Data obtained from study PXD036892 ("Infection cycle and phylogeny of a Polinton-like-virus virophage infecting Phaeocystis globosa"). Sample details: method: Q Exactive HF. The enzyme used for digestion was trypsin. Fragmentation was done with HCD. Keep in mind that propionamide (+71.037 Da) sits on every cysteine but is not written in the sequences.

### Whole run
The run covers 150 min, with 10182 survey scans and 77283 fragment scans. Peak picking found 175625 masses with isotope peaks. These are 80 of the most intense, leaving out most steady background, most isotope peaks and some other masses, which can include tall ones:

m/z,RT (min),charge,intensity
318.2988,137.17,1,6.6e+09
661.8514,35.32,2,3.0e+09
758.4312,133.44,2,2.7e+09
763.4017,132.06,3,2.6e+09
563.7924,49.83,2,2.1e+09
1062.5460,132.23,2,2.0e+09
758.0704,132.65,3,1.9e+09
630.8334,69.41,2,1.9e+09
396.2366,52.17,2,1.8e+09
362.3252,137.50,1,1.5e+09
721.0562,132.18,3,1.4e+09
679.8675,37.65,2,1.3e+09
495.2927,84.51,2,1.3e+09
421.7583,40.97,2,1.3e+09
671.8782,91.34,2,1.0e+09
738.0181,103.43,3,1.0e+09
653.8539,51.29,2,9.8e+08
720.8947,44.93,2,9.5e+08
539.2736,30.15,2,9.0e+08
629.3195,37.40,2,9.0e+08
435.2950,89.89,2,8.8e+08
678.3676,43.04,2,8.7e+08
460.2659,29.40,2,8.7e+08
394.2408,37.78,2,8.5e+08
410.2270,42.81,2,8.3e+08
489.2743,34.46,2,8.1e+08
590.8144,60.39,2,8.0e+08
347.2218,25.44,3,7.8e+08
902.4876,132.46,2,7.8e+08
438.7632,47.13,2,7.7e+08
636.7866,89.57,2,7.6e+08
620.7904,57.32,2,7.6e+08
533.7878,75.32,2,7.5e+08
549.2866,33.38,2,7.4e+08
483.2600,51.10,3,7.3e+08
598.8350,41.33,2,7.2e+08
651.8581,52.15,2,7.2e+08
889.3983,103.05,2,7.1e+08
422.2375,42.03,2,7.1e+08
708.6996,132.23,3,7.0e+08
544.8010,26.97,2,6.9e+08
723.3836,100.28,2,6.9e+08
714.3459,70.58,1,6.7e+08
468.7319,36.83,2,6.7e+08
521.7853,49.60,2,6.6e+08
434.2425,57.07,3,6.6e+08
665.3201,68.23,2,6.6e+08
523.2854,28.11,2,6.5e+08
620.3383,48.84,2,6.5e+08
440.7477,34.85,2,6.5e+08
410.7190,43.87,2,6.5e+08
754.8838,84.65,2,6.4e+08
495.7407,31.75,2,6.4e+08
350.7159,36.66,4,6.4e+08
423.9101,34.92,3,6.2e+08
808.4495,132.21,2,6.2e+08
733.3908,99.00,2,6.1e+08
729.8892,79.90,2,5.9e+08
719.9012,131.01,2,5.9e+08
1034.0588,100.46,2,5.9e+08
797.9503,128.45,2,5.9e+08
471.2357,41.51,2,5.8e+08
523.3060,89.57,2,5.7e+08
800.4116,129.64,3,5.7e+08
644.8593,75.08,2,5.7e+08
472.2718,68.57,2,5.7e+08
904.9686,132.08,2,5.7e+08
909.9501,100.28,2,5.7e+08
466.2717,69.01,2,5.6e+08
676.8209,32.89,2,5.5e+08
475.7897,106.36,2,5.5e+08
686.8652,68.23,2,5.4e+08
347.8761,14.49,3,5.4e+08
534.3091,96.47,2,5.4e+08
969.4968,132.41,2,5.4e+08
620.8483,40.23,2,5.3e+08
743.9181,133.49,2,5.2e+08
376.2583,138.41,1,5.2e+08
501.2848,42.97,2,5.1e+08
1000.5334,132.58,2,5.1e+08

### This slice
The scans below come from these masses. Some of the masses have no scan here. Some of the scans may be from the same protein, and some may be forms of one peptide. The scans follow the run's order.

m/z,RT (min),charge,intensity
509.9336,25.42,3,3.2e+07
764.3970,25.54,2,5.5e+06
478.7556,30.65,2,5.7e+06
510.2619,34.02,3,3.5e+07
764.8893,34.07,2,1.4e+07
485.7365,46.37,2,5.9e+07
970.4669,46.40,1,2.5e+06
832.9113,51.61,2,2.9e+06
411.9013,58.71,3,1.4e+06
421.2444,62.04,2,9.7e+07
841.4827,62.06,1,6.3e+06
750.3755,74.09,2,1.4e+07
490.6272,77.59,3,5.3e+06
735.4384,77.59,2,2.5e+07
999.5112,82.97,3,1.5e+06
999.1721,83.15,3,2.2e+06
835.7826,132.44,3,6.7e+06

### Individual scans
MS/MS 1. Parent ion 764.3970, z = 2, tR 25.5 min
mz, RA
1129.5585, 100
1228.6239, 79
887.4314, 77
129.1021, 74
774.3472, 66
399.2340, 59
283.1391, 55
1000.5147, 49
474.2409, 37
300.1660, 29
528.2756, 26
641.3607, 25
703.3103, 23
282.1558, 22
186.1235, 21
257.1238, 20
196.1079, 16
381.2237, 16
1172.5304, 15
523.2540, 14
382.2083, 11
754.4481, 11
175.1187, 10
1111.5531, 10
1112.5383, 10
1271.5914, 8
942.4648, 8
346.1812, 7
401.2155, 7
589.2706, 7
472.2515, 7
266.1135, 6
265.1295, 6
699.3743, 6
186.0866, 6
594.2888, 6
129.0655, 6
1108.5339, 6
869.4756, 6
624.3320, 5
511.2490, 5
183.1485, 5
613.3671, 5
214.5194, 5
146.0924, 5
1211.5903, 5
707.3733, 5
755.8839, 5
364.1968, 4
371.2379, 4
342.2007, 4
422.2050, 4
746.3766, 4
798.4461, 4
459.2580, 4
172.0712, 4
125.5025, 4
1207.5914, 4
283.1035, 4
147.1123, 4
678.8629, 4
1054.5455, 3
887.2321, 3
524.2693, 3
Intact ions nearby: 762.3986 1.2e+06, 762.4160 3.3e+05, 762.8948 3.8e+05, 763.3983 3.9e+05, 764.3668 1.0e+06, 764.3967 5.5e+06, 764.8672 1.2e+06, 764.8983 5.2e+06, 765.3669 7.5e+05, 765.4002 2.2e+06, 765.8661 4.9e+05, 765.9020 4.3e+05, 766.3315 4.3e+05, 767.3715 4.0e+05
Putative IDs:
- NGKVEIIANDQGNR (99%)
Peak assignments: b2 172.0712, y1 175.1187, internal-AN 186.0866, internal-GK 186.1235, b3-H2O 282.1558, b3-NH3 283.1391, b3 300.1660, internal-VEI 342.2007, y3 346.1812, a4 371.2379, b4-H2O 381.2237, b4-NH3 382.2083, b4 399.2340, y4 474.2409, b5-NH3 511.2490, b5 528.2756, y5 589.2706, a6 613.3671, b6-NH3 624.3320, b6 641.3607, y12^2+ 678.8629, y6 703.3103, y13^2+ 707.3733, b7 754.4481, precursor-NH3^2+ 755.8839, y7 774.3472, y8 887.4314, y9 1000.5147, b10 1054.5455, y10-H2O 1111.5531, y10-NH3 1112.5383, y10 1129.5585, y11-NH3 1211.5903, y11 1228.6239

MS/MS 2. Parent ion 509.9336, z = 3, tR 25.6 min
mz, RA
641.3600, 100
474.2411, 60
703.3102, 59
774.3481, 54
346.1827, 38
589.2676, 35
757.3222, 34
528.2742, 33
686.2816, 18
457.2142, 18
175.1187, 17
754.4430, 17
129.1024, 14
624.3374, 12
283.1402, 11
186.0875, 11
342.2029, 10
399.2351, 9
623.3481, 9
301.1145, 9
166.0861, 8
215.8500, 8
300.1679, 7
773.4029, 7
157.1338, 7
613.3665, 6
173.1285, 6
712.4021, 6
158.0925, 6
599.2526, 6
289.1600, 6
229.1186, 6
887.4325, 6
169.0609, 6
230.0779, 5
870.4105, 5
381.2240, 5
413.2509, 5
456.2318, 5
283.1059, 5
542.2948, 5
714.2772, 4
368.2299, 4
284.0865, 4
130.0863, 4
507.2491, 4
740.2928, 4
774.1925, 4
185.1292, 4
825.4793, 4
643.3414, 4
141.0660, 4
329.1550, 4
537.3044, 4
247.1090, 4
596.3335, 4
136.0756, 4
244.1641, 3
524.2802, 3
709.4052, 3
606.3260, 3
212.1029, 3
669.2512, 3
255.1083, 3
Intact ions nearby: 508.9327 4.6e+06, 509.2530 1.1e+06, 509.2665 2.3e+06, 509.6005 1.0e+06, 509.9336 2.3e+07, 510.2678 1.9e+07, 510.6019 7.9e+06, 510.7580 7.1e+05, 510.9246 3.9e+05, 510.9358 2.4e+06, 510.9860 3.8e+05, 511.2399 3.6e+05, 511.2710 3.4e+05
The same neutral mass as scan 1, in a different charge state and at about the same time. Shared peaks include that scan's b7, y1, y3, y4, y5, y6, y7 and y8.
Putative IDs:
- NGKVEIIANDQGNR (99%)
Peak assignments: internal-IA-CO 157.1338, y1-NH3 158.0925, y1 175.1187, internal-IA 185.1292, internal-AN 186.0875, internal-VE 229.1186, internal-ND 230.0779, b3-NH3 283.1402, y2 289.1600, b3 300.1679, internal-AND 301.1145, y3-NH3 329.1550, internal-VEI 342.2029, y3 346.1827, b4-H2O 381.2240, b4 399.2351, y4-H2O 456.2318, y4-NH3 457.2142, y4 474.2411, b5 528.2742, y5 589.2676, a6 613.3665, b6-H2O 623.3481, b6-NH3 624.3374, b6 641.3600, y6-NH3 686.2816, y6 703.3102, b7 754.4430, y7-NH3 757.3222, y7 774.3481, b8 825.4793, y8-NH3 870.4105, y8 887.4325

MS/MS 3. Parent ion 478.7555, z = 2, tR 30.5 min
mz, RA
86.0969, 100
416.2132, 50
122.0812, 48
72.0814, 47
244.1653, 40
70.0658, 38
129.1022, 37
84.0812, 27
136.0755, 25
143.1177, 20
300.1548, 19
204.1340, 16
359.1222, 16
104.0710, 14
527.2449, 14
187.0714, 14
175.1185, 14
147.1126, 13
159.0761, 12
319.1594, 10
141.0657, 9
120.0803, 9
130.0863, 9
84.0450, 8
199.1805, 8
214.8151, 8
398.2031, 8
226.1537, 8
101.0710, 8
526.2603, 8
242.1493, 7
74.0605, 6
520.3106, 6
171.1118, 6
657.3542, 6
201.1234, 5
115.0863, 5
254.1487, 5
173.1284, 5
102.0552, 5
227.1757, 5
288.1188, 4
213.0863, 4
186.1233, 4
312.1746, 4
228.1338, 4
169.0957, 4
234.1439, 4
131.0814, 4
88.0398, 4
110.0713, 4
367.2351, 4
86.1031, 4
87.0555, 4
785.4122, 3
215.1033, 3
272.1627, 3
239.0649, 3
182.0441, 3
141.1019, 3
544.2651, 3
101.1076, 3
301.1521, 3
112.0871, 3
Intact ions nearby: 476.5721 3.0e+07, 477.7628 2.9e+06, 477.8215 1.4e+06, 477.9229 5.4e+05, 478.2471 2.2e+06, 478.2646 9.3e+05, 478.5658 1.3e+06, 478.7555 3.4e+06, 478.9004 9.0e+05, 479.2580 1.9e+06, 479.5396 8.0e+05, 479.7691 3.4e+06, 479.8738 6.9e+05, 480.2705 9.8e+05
Putative IDs:
- ADLLQPN[+0.9840]GK (99%)
Peak assignments: imm. P 70.0658, imm. Q-NH3 84.0450, imm. K-NH3 84.0812, imm. L/I 86.0969, imm. D 88.0398, imm. Q 101.0710, imm. K 101.1076, y1-H2O 129.1022, y1-NH3 130.0863, y1 147.1126, a2 159.0761, y2-H2O 186.1233, b2 187.0714, y2 204.1340, a3 272.1627, b3 300.1548, y3-H2O 301.1521, y3 319.1594, y4-H2O 398.2031, y4 416.2132, y5-NH3 527.2449, y6 657.3542

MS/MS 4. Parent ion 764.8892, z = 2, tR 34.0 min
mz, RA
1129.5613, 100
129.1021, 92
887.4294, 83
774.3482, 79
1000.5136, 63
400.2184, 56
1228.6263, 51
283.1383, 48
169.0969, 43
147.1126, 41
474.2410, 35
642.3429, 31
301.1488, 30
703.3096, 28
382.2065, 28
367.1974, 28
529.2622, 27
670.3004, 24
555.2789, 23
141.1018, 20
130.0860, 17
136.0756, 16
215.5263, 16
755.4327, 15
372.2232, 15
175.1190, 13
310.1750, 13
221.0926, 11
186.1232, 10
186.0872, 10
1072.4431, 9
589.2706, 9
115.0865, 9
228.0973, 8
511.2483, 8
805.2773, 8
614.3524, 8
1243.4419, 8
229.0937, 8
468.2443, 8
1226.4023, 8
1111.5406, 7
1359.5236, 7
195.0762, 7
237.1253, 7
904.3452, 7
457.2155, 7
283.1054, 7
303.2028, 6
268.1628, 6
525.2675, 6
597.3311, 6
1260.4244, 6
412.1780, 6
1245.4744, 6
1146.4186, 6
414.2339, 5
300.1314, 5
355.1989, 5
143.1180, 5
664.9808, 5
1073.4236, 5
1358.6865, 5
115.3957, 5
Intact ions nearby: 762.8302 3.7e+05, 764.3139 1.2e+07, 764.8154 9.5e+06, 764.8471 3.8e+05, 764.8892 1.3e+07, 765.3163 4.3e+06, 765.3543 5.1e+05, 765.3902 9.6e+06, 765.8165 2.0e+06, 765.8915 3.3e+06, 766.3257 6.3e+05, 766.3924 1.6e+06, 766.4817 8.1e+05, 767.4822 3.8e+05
Relative to scan 1, this peptide measures about 0.98 Da heavier. Shared peaks include scan 1's y4, y5, y6, y7, y8, y9, y10 and y11. Moved by the same mass: scan 1's b3 to 301.1488, b4 to 400.2184, b5 to 529.2622, b6 to 642.3429, b7 to 755.4327.
Putative IDs:
- N[+0.9840]GKVEIIANDQGNR (99%)
Peak assignments: y1 175.1190, internal-AN 186.0872, internal-GK 186.1232, b3-H2O 283.1383, internal-QGN 300.1314, b3 301.1488, a4 372.2232, b4-H2O 382.2065, b4 400.2184, internal-GKVE 414.2339, y4-NH3 457.2155, y4 474.2410, b5-H2O 511.2483, b5 529.2622, y5 589.2706, a6 614.3524, b6 642.3429, y6 703.3096, b7 755.4327, y7 774.3482, y8 887.4294, y9 1000.5136, y10-H2O 1111.5406, y10 1129.5613, y11 1228.6263

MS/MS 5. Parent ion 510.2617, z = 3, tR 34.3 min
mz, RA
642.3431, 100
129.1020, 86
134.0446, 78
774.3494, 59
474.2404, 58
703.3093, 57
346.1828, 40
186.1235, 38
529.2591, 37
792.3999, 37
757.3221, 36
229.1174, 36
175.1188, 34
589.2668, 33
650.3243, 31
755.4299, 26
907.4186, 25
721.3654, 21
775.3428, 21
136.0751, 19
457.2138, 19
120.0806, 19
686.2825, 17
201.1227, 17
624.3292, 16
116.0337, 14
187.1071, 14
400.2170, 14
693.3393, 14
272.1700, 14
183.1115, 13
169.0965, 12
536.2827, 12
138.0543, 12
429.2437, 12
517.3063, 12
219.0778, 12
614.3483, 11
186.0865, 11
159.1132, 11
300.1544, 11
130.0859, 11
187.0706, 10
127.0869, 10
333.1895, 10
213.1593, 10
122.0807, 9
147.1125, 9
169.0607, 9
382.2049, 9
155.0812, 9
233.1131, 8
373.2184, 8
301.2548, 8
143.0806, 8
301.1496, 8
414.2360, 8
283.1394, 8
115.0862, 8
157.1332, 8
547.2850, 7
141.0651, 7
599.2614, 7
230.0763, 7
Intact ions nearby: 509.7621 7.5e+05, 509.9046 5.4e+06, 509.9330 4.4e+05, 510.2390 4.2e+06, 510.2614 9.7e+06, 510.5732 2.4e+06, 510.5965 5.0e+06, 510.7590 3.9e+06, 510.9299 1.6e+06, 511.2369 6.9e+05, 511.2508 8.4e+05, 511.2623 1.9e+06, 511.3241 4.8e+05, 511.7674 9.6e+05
Same neutral mass as scan 4, in a different charge state and at about the same time. Shared peaks include that scan's b5, b6, b7, y1, y4, y5, y6 and y7.
Putative IDs:
- N[+0.9840]GKVEIIANDQGNR (98%)
Peak assignments: y1 175.1188, internal-AN 186.0865, internal-GK 186.1235, internal-VE-CO 201.1227, internal-VE 229.1174, internal-ND 230.0763, b3-H2O 283.1394, b3 301.1496, y3 346.1828, b4-H2O 382.2049, b4 400.2170, internal-GKVE 414.2360, y4-NH3 457.2138, y4 474.2404, b5 529.2591, y5 589.2668, a6 614.3483, b6-H2O 624.3292, b6 642.3431, y6-NH3 686.2825, y6 703.3093, b7 755.4299, y7-NH3 757.3221, y7 774.3494

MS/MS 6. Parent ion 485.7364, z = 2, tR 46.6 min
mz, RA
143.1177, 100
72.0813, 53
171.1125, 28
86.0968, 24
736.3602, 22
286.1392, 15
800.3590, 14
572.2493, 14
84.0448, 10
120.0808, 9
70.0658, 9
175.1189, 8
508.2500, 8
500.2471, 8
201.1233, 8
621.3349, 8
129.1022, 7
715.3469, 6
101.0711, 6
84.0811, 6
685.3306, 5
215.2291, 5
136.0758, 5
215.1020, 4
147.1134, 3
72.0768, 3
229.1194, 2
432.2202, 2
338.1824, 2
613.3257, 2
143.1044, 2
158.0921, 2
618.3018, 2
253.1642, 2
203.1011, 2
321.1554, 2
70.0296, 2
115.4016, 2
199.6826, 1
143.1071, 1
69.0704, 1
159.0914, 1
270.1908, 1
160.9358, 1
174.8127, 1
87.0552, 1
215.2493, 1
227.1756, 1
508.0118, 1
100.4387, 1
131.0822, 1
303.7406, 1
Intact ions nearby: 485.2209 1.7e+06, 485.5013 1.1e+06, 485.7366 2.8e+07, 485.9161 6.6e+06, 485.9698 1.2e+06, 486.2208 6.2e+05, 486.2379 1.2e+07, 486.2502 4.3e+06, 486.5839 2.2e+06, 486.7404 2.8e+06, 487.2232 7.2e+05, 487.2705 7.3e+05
Putative IDs:
- AVDLSM[+15.9949]YR (99%)
Peak assignments: imm. V 72.0813, imm. L/I 86.0968, imm. Y 136.0758, a2 143.1177, y1-NH3 158.0921, b2 171.1125, y1 175.1189, internal-LS 201.1233, internal-VD 215.1020, internal-DL 229.1194, b3 286.1392, y2-NH3 321.1554, y2 338.1824, y4-CH4SO 508.2500, y4 572.2493, y5-CH4SO 621.3349, y5 685.3306, y6-CH4SO 736.3602, y6 800.3590

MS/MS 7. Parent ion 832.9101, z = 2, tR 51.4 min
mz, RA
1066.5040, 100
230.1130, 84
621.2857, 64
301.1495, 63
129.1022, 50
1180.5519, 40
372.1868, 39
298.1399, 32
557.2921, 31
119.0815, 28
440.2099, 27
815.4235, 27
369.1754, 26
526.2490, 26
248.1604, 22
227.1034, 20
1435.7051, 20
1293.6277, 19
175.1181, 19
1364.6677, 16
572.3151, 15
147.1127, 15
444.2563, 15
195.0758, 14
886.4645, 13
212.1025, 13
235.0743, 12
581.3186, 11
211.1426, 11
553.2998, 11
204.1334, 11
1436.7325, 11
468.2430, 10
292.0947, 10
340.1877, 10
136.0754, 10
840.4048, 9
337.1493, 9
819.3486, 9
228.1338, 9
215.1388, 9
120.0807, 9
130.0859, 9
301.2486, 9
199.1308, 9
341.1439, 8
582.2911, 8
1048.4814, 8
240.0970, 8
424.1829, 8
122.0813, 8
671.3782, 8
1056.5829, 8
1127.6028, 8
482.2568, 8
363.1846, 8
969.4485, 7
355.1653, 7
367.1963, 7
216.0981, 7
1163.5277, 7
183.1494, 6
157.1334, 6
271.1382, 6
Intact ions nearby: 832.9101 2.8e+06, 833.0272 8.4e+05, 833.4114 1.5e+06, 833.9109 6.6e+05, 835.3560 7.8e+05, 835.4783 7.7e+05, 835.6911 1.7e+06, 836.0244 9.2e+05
Putative IDs:
- TQAALNPENTVYDTK (99%)
Peak assignments: y1-H2O 129.1022, y1-NH3 130.0859, imm. Y 136.0754, y1 147.1127, b2-H2O 212.1025, internal-NT 216.0981, internal-PE 227.1034, internal-LN 228.1338, b2 230.1130, y2 248.1604, internal-QAA 271.1382, b3 301.1495, internal-NPE 341.1439, y3 363.1846, b4 372.1868, b5-NH3 468.2430, y4 526.2490, b6-NH3 582.2911, y7 840.4048, y8 969.4485, y9-H2O 1048.4814, y9 1066.5040, y10-NH3 1163.5277, y10 1180.5519, y11 1293.6277, y12 1364.6677, y13 1435.7051

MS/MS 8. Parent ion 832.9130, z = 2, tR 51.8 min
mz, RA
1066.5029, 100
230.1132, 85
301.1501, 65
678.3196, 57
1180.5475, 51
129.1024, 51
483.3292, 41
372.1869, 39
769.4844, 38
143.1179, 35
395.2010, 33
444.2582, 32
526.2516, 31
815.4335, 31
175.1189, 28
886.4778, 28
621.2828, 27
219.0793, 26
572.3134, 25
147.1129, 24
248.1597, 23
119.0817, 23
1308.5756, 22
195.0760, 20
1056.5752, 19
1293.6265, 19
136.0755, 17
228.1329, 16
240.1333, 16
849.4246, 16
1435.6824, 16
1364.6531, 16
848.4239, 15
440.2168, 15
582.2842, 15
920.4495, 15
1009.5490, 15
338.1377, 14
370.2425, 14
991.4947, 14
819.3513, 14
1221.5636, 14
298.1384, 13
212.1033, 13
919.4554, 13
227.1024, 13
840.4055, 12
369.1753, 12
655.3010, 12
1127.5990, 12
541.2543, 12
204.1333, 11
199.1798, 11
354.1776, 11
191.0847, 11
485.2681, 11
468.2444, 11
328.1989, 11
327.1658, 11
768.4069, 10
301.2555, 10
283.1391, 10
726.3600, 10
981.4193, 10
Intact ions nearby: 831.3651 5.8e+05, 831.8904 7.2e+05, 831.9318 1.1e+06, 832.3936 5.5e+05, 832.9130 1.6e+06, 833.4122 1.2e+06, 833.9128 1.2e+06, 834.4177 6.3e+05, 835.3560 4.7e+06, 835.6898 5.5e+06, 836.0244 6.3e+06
The same precursor as scan 7 and at about the same time. Recurring here: scan 7's y2, y4, y7, y9, y10, y11, y12 and y13.
Putative IDs:
- TQAALNPENTVYDTK (99%)
Peak assignments: y1-H2O 129.1024, imm. Y 136.0755, y1 147.1129, b2-H2O 212.1033, b2 230.1132, y2 248.1597, b3-H2O 283.1391, b3 301.1501, b4-H2O 354.1776, b4 372.1869, b5-NH3 468.2444, b5 485.2681, y4 526.2516, b6-NH3 582.2842, y6 726.3600, y7 840.4055, y9 1066.5029, y10 1180.5475, y11 1293.6265, y12 1364.6531, y13 1435.6824

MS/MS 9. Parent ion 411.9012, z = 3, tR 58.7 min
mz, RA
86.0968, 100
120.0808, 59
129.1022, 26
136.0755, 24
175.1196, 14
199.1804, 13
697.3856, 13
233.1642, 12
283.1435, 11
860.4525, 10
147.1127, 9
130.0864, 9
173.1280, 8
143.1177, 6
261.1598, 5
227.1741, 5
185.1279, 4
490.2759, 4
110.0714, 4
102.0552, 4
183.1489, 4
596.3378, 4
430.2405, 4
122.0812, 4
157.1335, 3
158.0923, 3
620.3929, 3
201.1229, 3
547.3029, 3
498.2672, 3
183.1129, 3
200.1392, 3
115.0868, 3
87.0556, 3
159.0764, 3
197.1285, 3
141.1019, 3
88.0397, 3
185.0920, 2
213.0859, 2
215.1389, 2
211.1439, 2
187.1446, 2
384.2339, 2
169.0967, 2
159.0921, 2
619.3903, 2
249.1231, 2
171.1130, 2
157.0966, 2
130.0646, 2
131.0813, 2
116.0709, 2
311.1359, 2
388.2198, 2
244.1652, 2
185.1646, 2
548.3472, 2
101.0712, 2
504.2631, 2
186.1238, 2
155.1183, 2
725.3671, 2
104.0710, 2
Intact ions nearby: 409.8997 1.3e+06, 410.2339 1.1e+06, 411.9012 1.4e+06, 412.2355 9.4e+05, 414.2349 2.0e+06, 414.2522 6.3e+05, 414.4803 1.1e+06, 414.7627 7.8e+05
Putative IDs:
- ILFYTGKTYK (99%)
Peak assignments: imm. L/I 86.0968, imm. F 120.0808, y1-H2O 129.1022, y1-NH3 130.0864, internal-TG-CO 131.0813, imm. Y 136.0755, y1 147.1127, internal-TG 159.0764, internal-GK 186.1238, a2 199.1804, b2 227.1741, y4-H2O^2+ 261.1598, internal-FY-CO 283.1435, internal-FY 311.1359, internal-TGKT 388.2198, y8^2+ 504.2631, y5 596.3378, y6 697.3856, y7 860.4525

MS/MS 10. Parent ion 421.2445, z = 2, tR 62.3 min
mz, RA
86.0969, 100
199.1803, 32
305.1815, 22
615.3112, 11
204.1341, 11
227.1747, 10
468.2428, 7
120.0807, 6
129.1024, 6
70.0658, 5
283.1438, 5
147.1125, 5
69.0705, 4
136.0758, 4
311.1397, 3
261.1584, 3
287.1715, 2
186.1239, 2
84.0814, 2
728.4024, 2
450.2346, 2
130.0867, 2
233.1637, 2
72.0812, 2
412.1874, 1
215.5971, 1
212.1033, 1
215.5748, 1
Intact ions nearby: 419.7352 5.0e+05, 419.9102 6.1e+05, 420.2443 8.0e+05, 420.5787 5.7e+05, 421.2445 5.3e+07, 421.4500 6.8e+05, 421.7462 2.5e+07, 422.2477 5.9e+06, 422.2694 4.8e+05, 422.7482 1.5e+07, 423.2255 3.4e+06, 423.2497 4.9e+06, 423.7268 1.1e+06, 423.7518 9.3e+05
Compared with scan 9, the neutral mass is about 392.21 Da lighter. The peaks in common include scan 9's b2 and y1. Shifted by that mass: scan 9's y5 to 204.1341 (y2 here), y6 to 305.1815 (y3 here), y7 to 468.2428 (y4 here).
Putative IDs:
- ILFYTGK (99%)
Peak assignments: imm. K-NH3 84.0814, imm. L/I 86.0969, imm. F 120.0807, y1-H2O 129.1024, y1-NH3 130.0867, imm. Y 136.0758, y1 147.1125, y2-H2O 186.1239, a2 199.1803, y2 204.1341, b2 227.1747, internal-LF-CO 233.1637, internal-LF 261.1584, internal-FY-CO 283.1438, y3-H2O 287.1715, y3 305.1815, internal-FY 311.1397, internal-FYT 412.1874, y4-H2O 450.2346, y4 468.2428, y5 615.3112, y6 728.4024

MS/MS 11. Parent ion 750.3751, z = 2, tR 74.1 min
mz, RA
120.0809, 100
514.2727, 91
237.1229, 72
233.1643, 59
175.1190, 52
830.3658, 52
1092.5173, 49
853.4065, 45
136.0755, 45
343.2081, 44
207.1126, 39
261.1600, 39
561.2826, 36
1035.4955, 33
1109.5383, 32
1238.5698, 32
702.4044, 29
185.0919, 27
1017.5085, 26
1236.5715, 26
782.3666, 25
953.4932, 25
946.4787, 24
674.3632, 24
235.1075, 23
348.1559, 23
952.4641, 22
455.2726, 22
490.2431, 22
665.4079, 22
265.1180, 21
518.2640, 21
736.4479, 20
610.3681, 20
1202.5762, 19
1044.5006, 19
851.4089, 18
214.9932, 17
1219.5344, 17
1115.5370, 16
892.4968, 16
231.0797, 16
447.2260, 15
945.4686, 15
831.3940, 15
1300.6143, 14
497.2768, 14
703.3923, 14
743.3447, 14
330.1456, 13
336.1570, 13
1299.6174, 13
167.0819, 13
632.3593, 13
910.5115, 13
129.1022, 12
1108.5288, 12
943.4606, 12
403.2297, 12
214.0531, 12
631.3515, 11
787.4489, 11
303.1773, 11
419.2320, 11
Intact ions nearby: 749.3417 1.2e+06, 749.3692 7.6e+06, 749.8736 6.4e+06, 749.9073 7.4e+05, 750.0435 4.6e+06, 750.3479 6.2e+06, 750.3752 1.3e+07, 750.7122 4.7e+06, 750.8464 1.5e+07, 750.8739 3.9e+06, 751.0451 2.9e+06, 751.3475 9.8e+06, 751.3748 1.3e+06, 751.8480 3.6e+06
Putative IDs:
- VTPSYVAFTETER (99%)
Peak assignments: imm. F 120.0809, imm. Y 136.0755, y1 175.1190, internal-PSY-H2O 330.1456, internal-PSY 348.1559, internal-VAFT 419.2320, internal-PSYV 447.2260, internal-PSYVA 518.2640, y6 782.3666, y7 853.4065, y8 952.4641, y9 1115.5370, y10 1202.5762, y11 1299.6174, y11 iso1 1300.6143

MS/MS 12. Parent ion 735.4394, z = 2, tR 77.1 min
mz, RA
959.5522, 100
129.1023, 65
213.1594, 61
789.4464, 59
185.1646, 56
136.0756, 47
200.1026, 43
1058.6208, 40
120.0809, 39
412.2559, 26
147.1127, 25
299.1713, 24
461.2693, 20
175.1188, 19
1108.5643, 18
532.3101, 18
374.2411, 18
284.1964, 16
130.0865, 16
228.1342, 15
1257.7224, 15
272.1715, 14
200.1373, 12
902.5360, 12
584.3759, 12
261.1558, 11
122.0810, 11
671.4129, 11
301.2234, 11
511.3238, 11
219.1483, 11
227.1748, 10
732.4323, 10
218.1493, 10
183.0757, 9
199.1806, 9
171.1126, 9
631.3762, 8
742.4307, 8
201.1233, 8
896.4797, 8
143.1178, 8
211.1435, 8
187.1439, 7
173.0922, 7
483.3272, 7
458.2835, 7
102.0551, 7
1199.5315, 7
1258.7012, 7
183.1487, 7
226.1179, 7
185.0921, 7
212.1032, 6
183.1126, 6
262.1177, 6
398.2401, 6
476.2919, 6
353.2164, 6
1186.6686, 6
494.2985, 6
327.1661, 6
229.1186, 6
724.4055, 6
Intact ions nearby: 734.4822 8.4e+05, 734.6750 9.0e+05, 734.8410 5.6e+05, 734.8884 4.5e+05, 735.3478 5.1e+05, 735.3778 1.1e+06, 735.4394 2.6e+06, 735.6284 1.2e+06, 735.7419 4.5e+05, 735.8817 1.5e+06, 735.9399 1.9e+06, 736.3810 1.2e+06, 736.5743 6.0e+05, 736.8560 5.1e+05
Putative IDs:
- LVAQVGIGTVASGVAK (99%)
Peak assignments: y1-H2O 129.1023, y1-NH3 130.0865, internal-VA-CO 143.1178, y1 147.1127, internal-VA 171.1126, a2 185.1646, internal-AQ 200.1026, y2-H2O 200.1373, y2-NH3 201.1233, b2 213.1594, y2 218.1493, internal-QV 228.1342, b3 284.1964, internal-VAQ 299.1713, y4 374.2411, internal-VAQV 398.2401, b4 412.2559, y5 461.2693, a5 483.3272, b5-NH3 494.2985, b5 511.3238, y6 532.3101, y7 631.3762, y8 732.4323, y9 789.4464, y10 902.5360, y11 959.5522, y12 1058.6208, y13 1186.6686, y14 1257.7224

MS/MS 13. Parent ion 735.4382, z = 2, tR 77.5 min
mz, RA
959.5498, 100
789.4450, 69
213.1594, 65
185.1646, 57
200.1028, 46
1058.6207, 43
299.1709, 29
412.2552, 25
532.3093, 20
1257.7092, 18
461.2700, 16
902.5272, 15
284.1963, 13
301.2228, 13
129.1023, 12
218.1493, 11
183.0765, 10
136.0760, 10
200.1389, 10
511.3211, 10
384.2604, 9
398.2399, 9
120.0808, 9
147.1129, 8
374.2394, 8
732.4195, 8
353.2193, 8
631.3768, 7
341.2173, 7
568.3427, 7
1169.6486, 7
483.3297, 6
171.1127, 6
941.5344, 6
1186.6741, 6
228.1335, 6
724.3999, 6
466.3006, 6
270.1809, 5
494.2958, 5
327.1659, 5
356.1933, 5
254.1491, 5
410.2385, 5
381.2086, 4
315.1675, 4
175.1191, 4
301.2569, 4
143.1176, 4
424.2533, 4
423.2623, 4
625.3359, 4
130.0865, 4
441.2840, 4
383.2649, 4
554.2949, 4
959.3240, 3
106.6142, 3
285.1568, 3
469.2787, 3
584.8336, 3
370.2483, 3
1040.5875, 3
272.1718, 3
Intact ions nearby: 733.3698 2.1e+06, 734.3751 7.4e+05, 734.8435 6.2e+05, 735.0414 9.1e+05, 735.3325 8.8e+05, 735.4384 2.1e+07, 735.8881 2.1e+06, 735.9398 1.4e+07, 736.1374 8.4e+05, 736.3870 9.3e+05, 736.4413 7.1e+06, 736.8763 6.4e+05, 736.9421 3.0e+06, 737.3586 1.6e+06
Same precursor as scan 12 and at about the same time. Recurring here: that scan's y7, y8, y9, y10, y11, y12, y13 and y14.
Putative IDs:
- LVAQVGIGTVASGVAK (99%)
Peak assignments: y1-H2O 129.1023, y1-NH3 130.0865, internal-VA-CO 143.1176, y1 147.1129, internal-VA 171.1127, a2 185.1646, internal-AQ 200.1028, y2-H2O 200.1389, b2 213.1594, y2 218.1493, internal-QV 228.1335, internal-VGI 270.1809, b3 284.1963, internal-QVG 285.1568, internal-VAQ 299.1709, internal-VASG 315.1675, internal-AQVG 356.1933, y4 374.2394, a4 384.2604, internal-VAQV 398.2399, b4 412.2552, y5 461.2700, a5 483.3297, b5-NH3 494.2958, b5 511.3211, y6 532.3093, b6 568.3427, y13-H2O^2+ 584.8336, y7 631.3768, y8 732.4195, y9 789.4450, y10 902.5272, y11-H2O 941.5344, y11 959.5498, y12 1058.6207, y13-NH3 1169.6486, y13 1186.6741, y14 1257.7092

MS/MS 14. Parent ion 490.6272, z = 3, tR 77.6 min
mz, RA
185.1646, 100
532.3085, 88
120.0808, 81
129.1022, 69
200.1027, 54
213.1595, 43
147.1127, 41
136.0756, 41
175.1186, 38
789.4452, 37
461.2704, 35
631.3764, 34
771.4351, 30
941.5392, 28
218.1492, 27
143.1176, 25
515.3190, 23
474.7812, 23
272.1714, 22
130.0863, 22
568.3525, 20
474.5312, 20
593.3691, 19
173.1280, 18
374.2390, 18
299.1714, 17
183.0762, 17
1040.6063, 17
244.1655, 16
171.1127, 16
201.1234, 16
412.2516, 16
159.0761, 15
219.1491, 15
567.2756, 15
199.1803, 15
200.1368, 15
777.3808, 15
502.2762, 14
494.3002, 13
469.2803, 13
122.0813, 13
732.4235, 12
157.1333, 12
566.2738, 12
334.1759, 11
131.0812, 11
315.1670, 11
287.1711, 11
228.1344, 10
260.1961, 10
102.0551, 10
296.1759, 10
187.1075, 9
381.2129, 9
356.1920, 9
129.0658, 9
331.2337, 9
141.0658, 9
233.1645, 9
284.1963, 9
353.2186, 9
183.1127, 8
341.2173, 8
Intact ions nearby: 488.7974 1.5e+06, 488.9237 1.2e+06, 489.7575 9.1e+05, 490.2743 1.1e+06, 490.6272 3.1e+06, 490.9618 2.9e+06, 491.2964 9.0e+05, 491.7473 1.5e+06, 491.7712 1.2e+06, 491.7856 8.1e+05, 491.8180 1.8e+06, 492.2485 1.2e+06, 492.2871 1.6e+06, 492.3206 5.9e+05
The same neutral mass as scan 13, at another charge and at about the same time. Recurring here: scan 13's y1, y2, y4, y5, y6, y7, y8 and y9.
Putative IDs:
- LVAQVGIGTVASGVAK (99%)
Peak assignments: y1-H2O 129.1022, y1-NH3 130.0863, internal-GT-CO 131.0812, internal-GT-H2O 141.0658, internal-VA-CO 143.1176, y1 147.1127, internal-GT 159.0761, internal-VA 171.1127, a2 185.1646, internal-AQ 200.1027, y2-NH3 201.1234, b2 213.1595, y2 218.1492, internal-QV 228.1344, b3 284.1963, internal-VAQ 299.1714, internal-VASG 315.1670, internal-AQVG 356.1920, y4 374.2390, b4 412.2516, y5 461.2704, b5-NH3 494.3002, y6 532.3085, y7 631.3764, y8 732.4235, y9-H2O 771.4351, y9 789.4452, y11-H2O 941.5392, y12-H2O 1040.6063

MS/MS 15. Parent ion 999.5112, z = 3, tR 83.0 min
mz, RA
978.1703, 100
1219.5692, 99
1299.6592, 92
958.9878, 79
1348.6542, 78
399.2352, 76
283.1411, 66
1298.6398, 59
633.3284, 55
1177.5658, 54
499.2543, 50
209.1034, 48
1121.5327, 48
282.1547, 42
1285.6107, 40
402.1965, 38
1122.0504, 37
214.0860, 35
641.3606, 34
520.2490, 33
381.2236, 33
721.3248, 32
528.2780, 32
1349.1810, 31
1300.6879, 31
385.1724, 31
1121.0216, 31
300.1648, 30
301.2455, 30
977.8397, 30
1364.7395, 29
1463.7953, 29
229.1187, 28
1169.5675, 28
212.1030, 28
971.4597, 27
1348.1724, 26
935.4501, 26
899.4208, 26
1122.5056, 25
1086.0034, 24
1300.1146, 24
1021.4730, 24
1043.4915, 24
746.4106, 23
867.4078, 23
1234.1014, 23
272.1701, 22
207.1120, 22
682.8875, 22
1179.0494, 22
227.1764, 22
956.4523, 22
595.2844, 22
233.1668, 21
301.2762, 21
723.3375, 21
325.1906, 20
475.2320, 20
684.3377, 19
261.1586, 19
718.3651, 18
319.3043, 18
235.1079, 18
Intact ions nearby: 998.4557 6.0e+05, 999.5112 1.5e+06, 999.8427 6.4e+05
Putative IDs:
- NGKVEIIANDQGNRVTPSYVAFTESER selected as M+2 (60%)
Peak assignments: a3 272.1701, b3-H2O 282.1547, b3-NH3 283.1411, b3 300.1648, b4-H2O 381.2236, b4 399.2352, b5 528.2780, b6 641.3606, y20^2+ 1121.0216, y20^2+ iso1 1121.5327, y21^2+ 1177.5658, y22^2+ 1234.1014, y11 1285.6107, y23^2+ 1298.6398, y24^2+ 1348.1724

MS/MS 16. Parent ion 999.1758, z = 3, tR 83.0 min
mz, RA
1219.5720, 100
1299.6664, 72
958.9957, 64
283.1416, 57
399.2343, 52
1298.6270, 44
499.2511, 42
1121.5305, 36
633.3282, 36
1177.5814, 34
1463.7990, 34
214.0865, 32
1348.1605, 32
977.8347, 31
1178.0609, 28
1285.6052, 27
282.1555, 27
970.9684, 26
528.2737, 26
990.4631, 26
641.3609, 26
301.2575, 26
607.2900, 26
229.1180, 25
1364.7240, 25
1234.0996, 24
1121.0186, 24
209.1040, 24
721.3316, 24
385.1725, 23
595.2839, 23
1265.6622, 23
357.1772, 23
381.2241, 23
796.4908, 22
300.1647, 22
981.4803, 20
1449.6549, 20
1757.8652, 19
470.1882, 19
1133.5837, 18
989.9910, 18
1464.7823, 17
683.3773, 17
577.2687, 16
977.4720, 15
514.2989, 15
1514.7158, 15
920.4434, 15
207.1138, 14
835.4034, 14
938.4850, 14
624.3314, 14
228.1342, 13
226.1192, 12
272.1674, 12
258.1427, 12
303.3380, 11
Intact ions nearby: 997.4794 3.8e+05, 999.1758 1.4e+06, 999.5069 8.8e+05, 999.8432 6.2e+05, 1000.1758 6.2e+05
Putative IDs:
- NGKVEIIANDQGNRVTPSYVAFTESER selected as M+1 (90%)
Peak assignments: a3 272.1674, b3-H2O 282.1555, b3-NH3 283.1416, b3 300.1647, b4-H2O 381.2241, b4 399.2343, b5 528.2737, b6-NH3 624.3314, b6 641.3609, y8-H2O 920.4434, b18-H2O^2+ 938.4850, y17^2+ 970.9684, y20^2+ 1121.0186, y21^2+ 1177.5814, y22^2+ 1234.0996, y11 1285.6052, y23^2+ 1298.6270, y24^2+ 1348.1605

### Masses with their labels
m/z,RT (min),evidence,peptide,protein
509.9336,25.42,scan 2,NGKVEIIANDQGNR,Uncharacterized protein (A0A7S0EII7)
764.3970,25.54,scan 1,NGKVEIIANDQGNR,Uncharacterized protein (A0A7S0EII7)
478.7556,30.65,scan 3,ADLLQPN[+0.9840]GK,Glutamate synthase domain-containing protein (A0A7S0HEX5)
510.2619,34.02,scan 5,N[+0.9840]GKVEIIANDQGNR,Uncharacterized protein (A0A7S0EII7)
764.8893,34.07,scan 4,N[+0.9840]GKVEIIANDQGNR,Uncharacterized protein (A0A7S0EII7)
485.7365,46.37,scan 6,AVDLSM[+15.9949]YR,Tr-type G domain-containing protein (A0A7S0E1V7)
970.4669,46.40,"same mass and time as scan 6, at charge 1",AVDLSM[+15.9949]YR,Tr-type G domain-containing protein (A0A7S0E1V7)
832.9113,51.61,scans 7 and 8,TQAALNPENTVYDTK,a variant or close relative of Uncharacterized protein (A0A7S0EII7)
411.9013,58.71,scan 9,ILFYTGKTYK,Tr-type G domain-containing protein (A0A7S0E1V7)
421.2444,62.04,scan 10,ILFYTGK,Tr-type G domain-containing protein (A0A7S0E1V7)
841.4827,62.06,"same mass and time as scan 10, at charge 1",ILFYTGK,Tr-type G domain-containing protein (A0A7S0E1V7)
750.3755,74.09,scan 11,VTPSYVAFTETER,a variant or close relative of Uncharacterized protein (A0A7S0EII7)
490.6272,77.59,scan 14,LVAQVGIGTVASGVAK,Glutamate synthase domain-containing protein (A0A7S0HEX5)
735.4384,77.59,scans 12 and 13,LVAQVGIGTVASGVAK,Glutamate synthase domain-containing protein (A0A7S0HEX5)
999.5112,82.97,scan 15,NGKVEIIANDQGNRVTPSYVAFTESER selected as M+2 (uncertain),"Uncharacterized protein (A0A7S0EII7), if the peptide is right"
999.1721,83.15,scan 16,NGKVEIIANDQGNRVTPSYVAFTESER selected as M+1,Uncharacterized protein (A0A7S0EII7)
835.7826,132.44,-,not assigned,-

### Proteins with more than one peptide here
- Scans 1, 2, 4, 5, 7, 8, 11 and 16: 4 peptides of Uncharacterized protein (PANT1444_LOCUS8548, A0A7S0EII7, Phaeocystis antarctica) or of its close relatives. Scan 15 may belong here too.
- Scans 3, 12, 13 and 14: 2 peptides of Glutamate synthase domain-containing protein (PANT1444_LOCUS3180, A0A7S0HEX5, Phaeocystis antarctica). These scans cover residues 28-43 and 193-201 of its 218 residues.
- Scans 6, 9 and 10: 3 peptides of Tr-type G domain-containing protein (PANT1444_LOCUS1542, A0A7S0E1V7, Phaeocystis antarctica). These scans cover residues 51-58 and 77-86 of its 180 residues.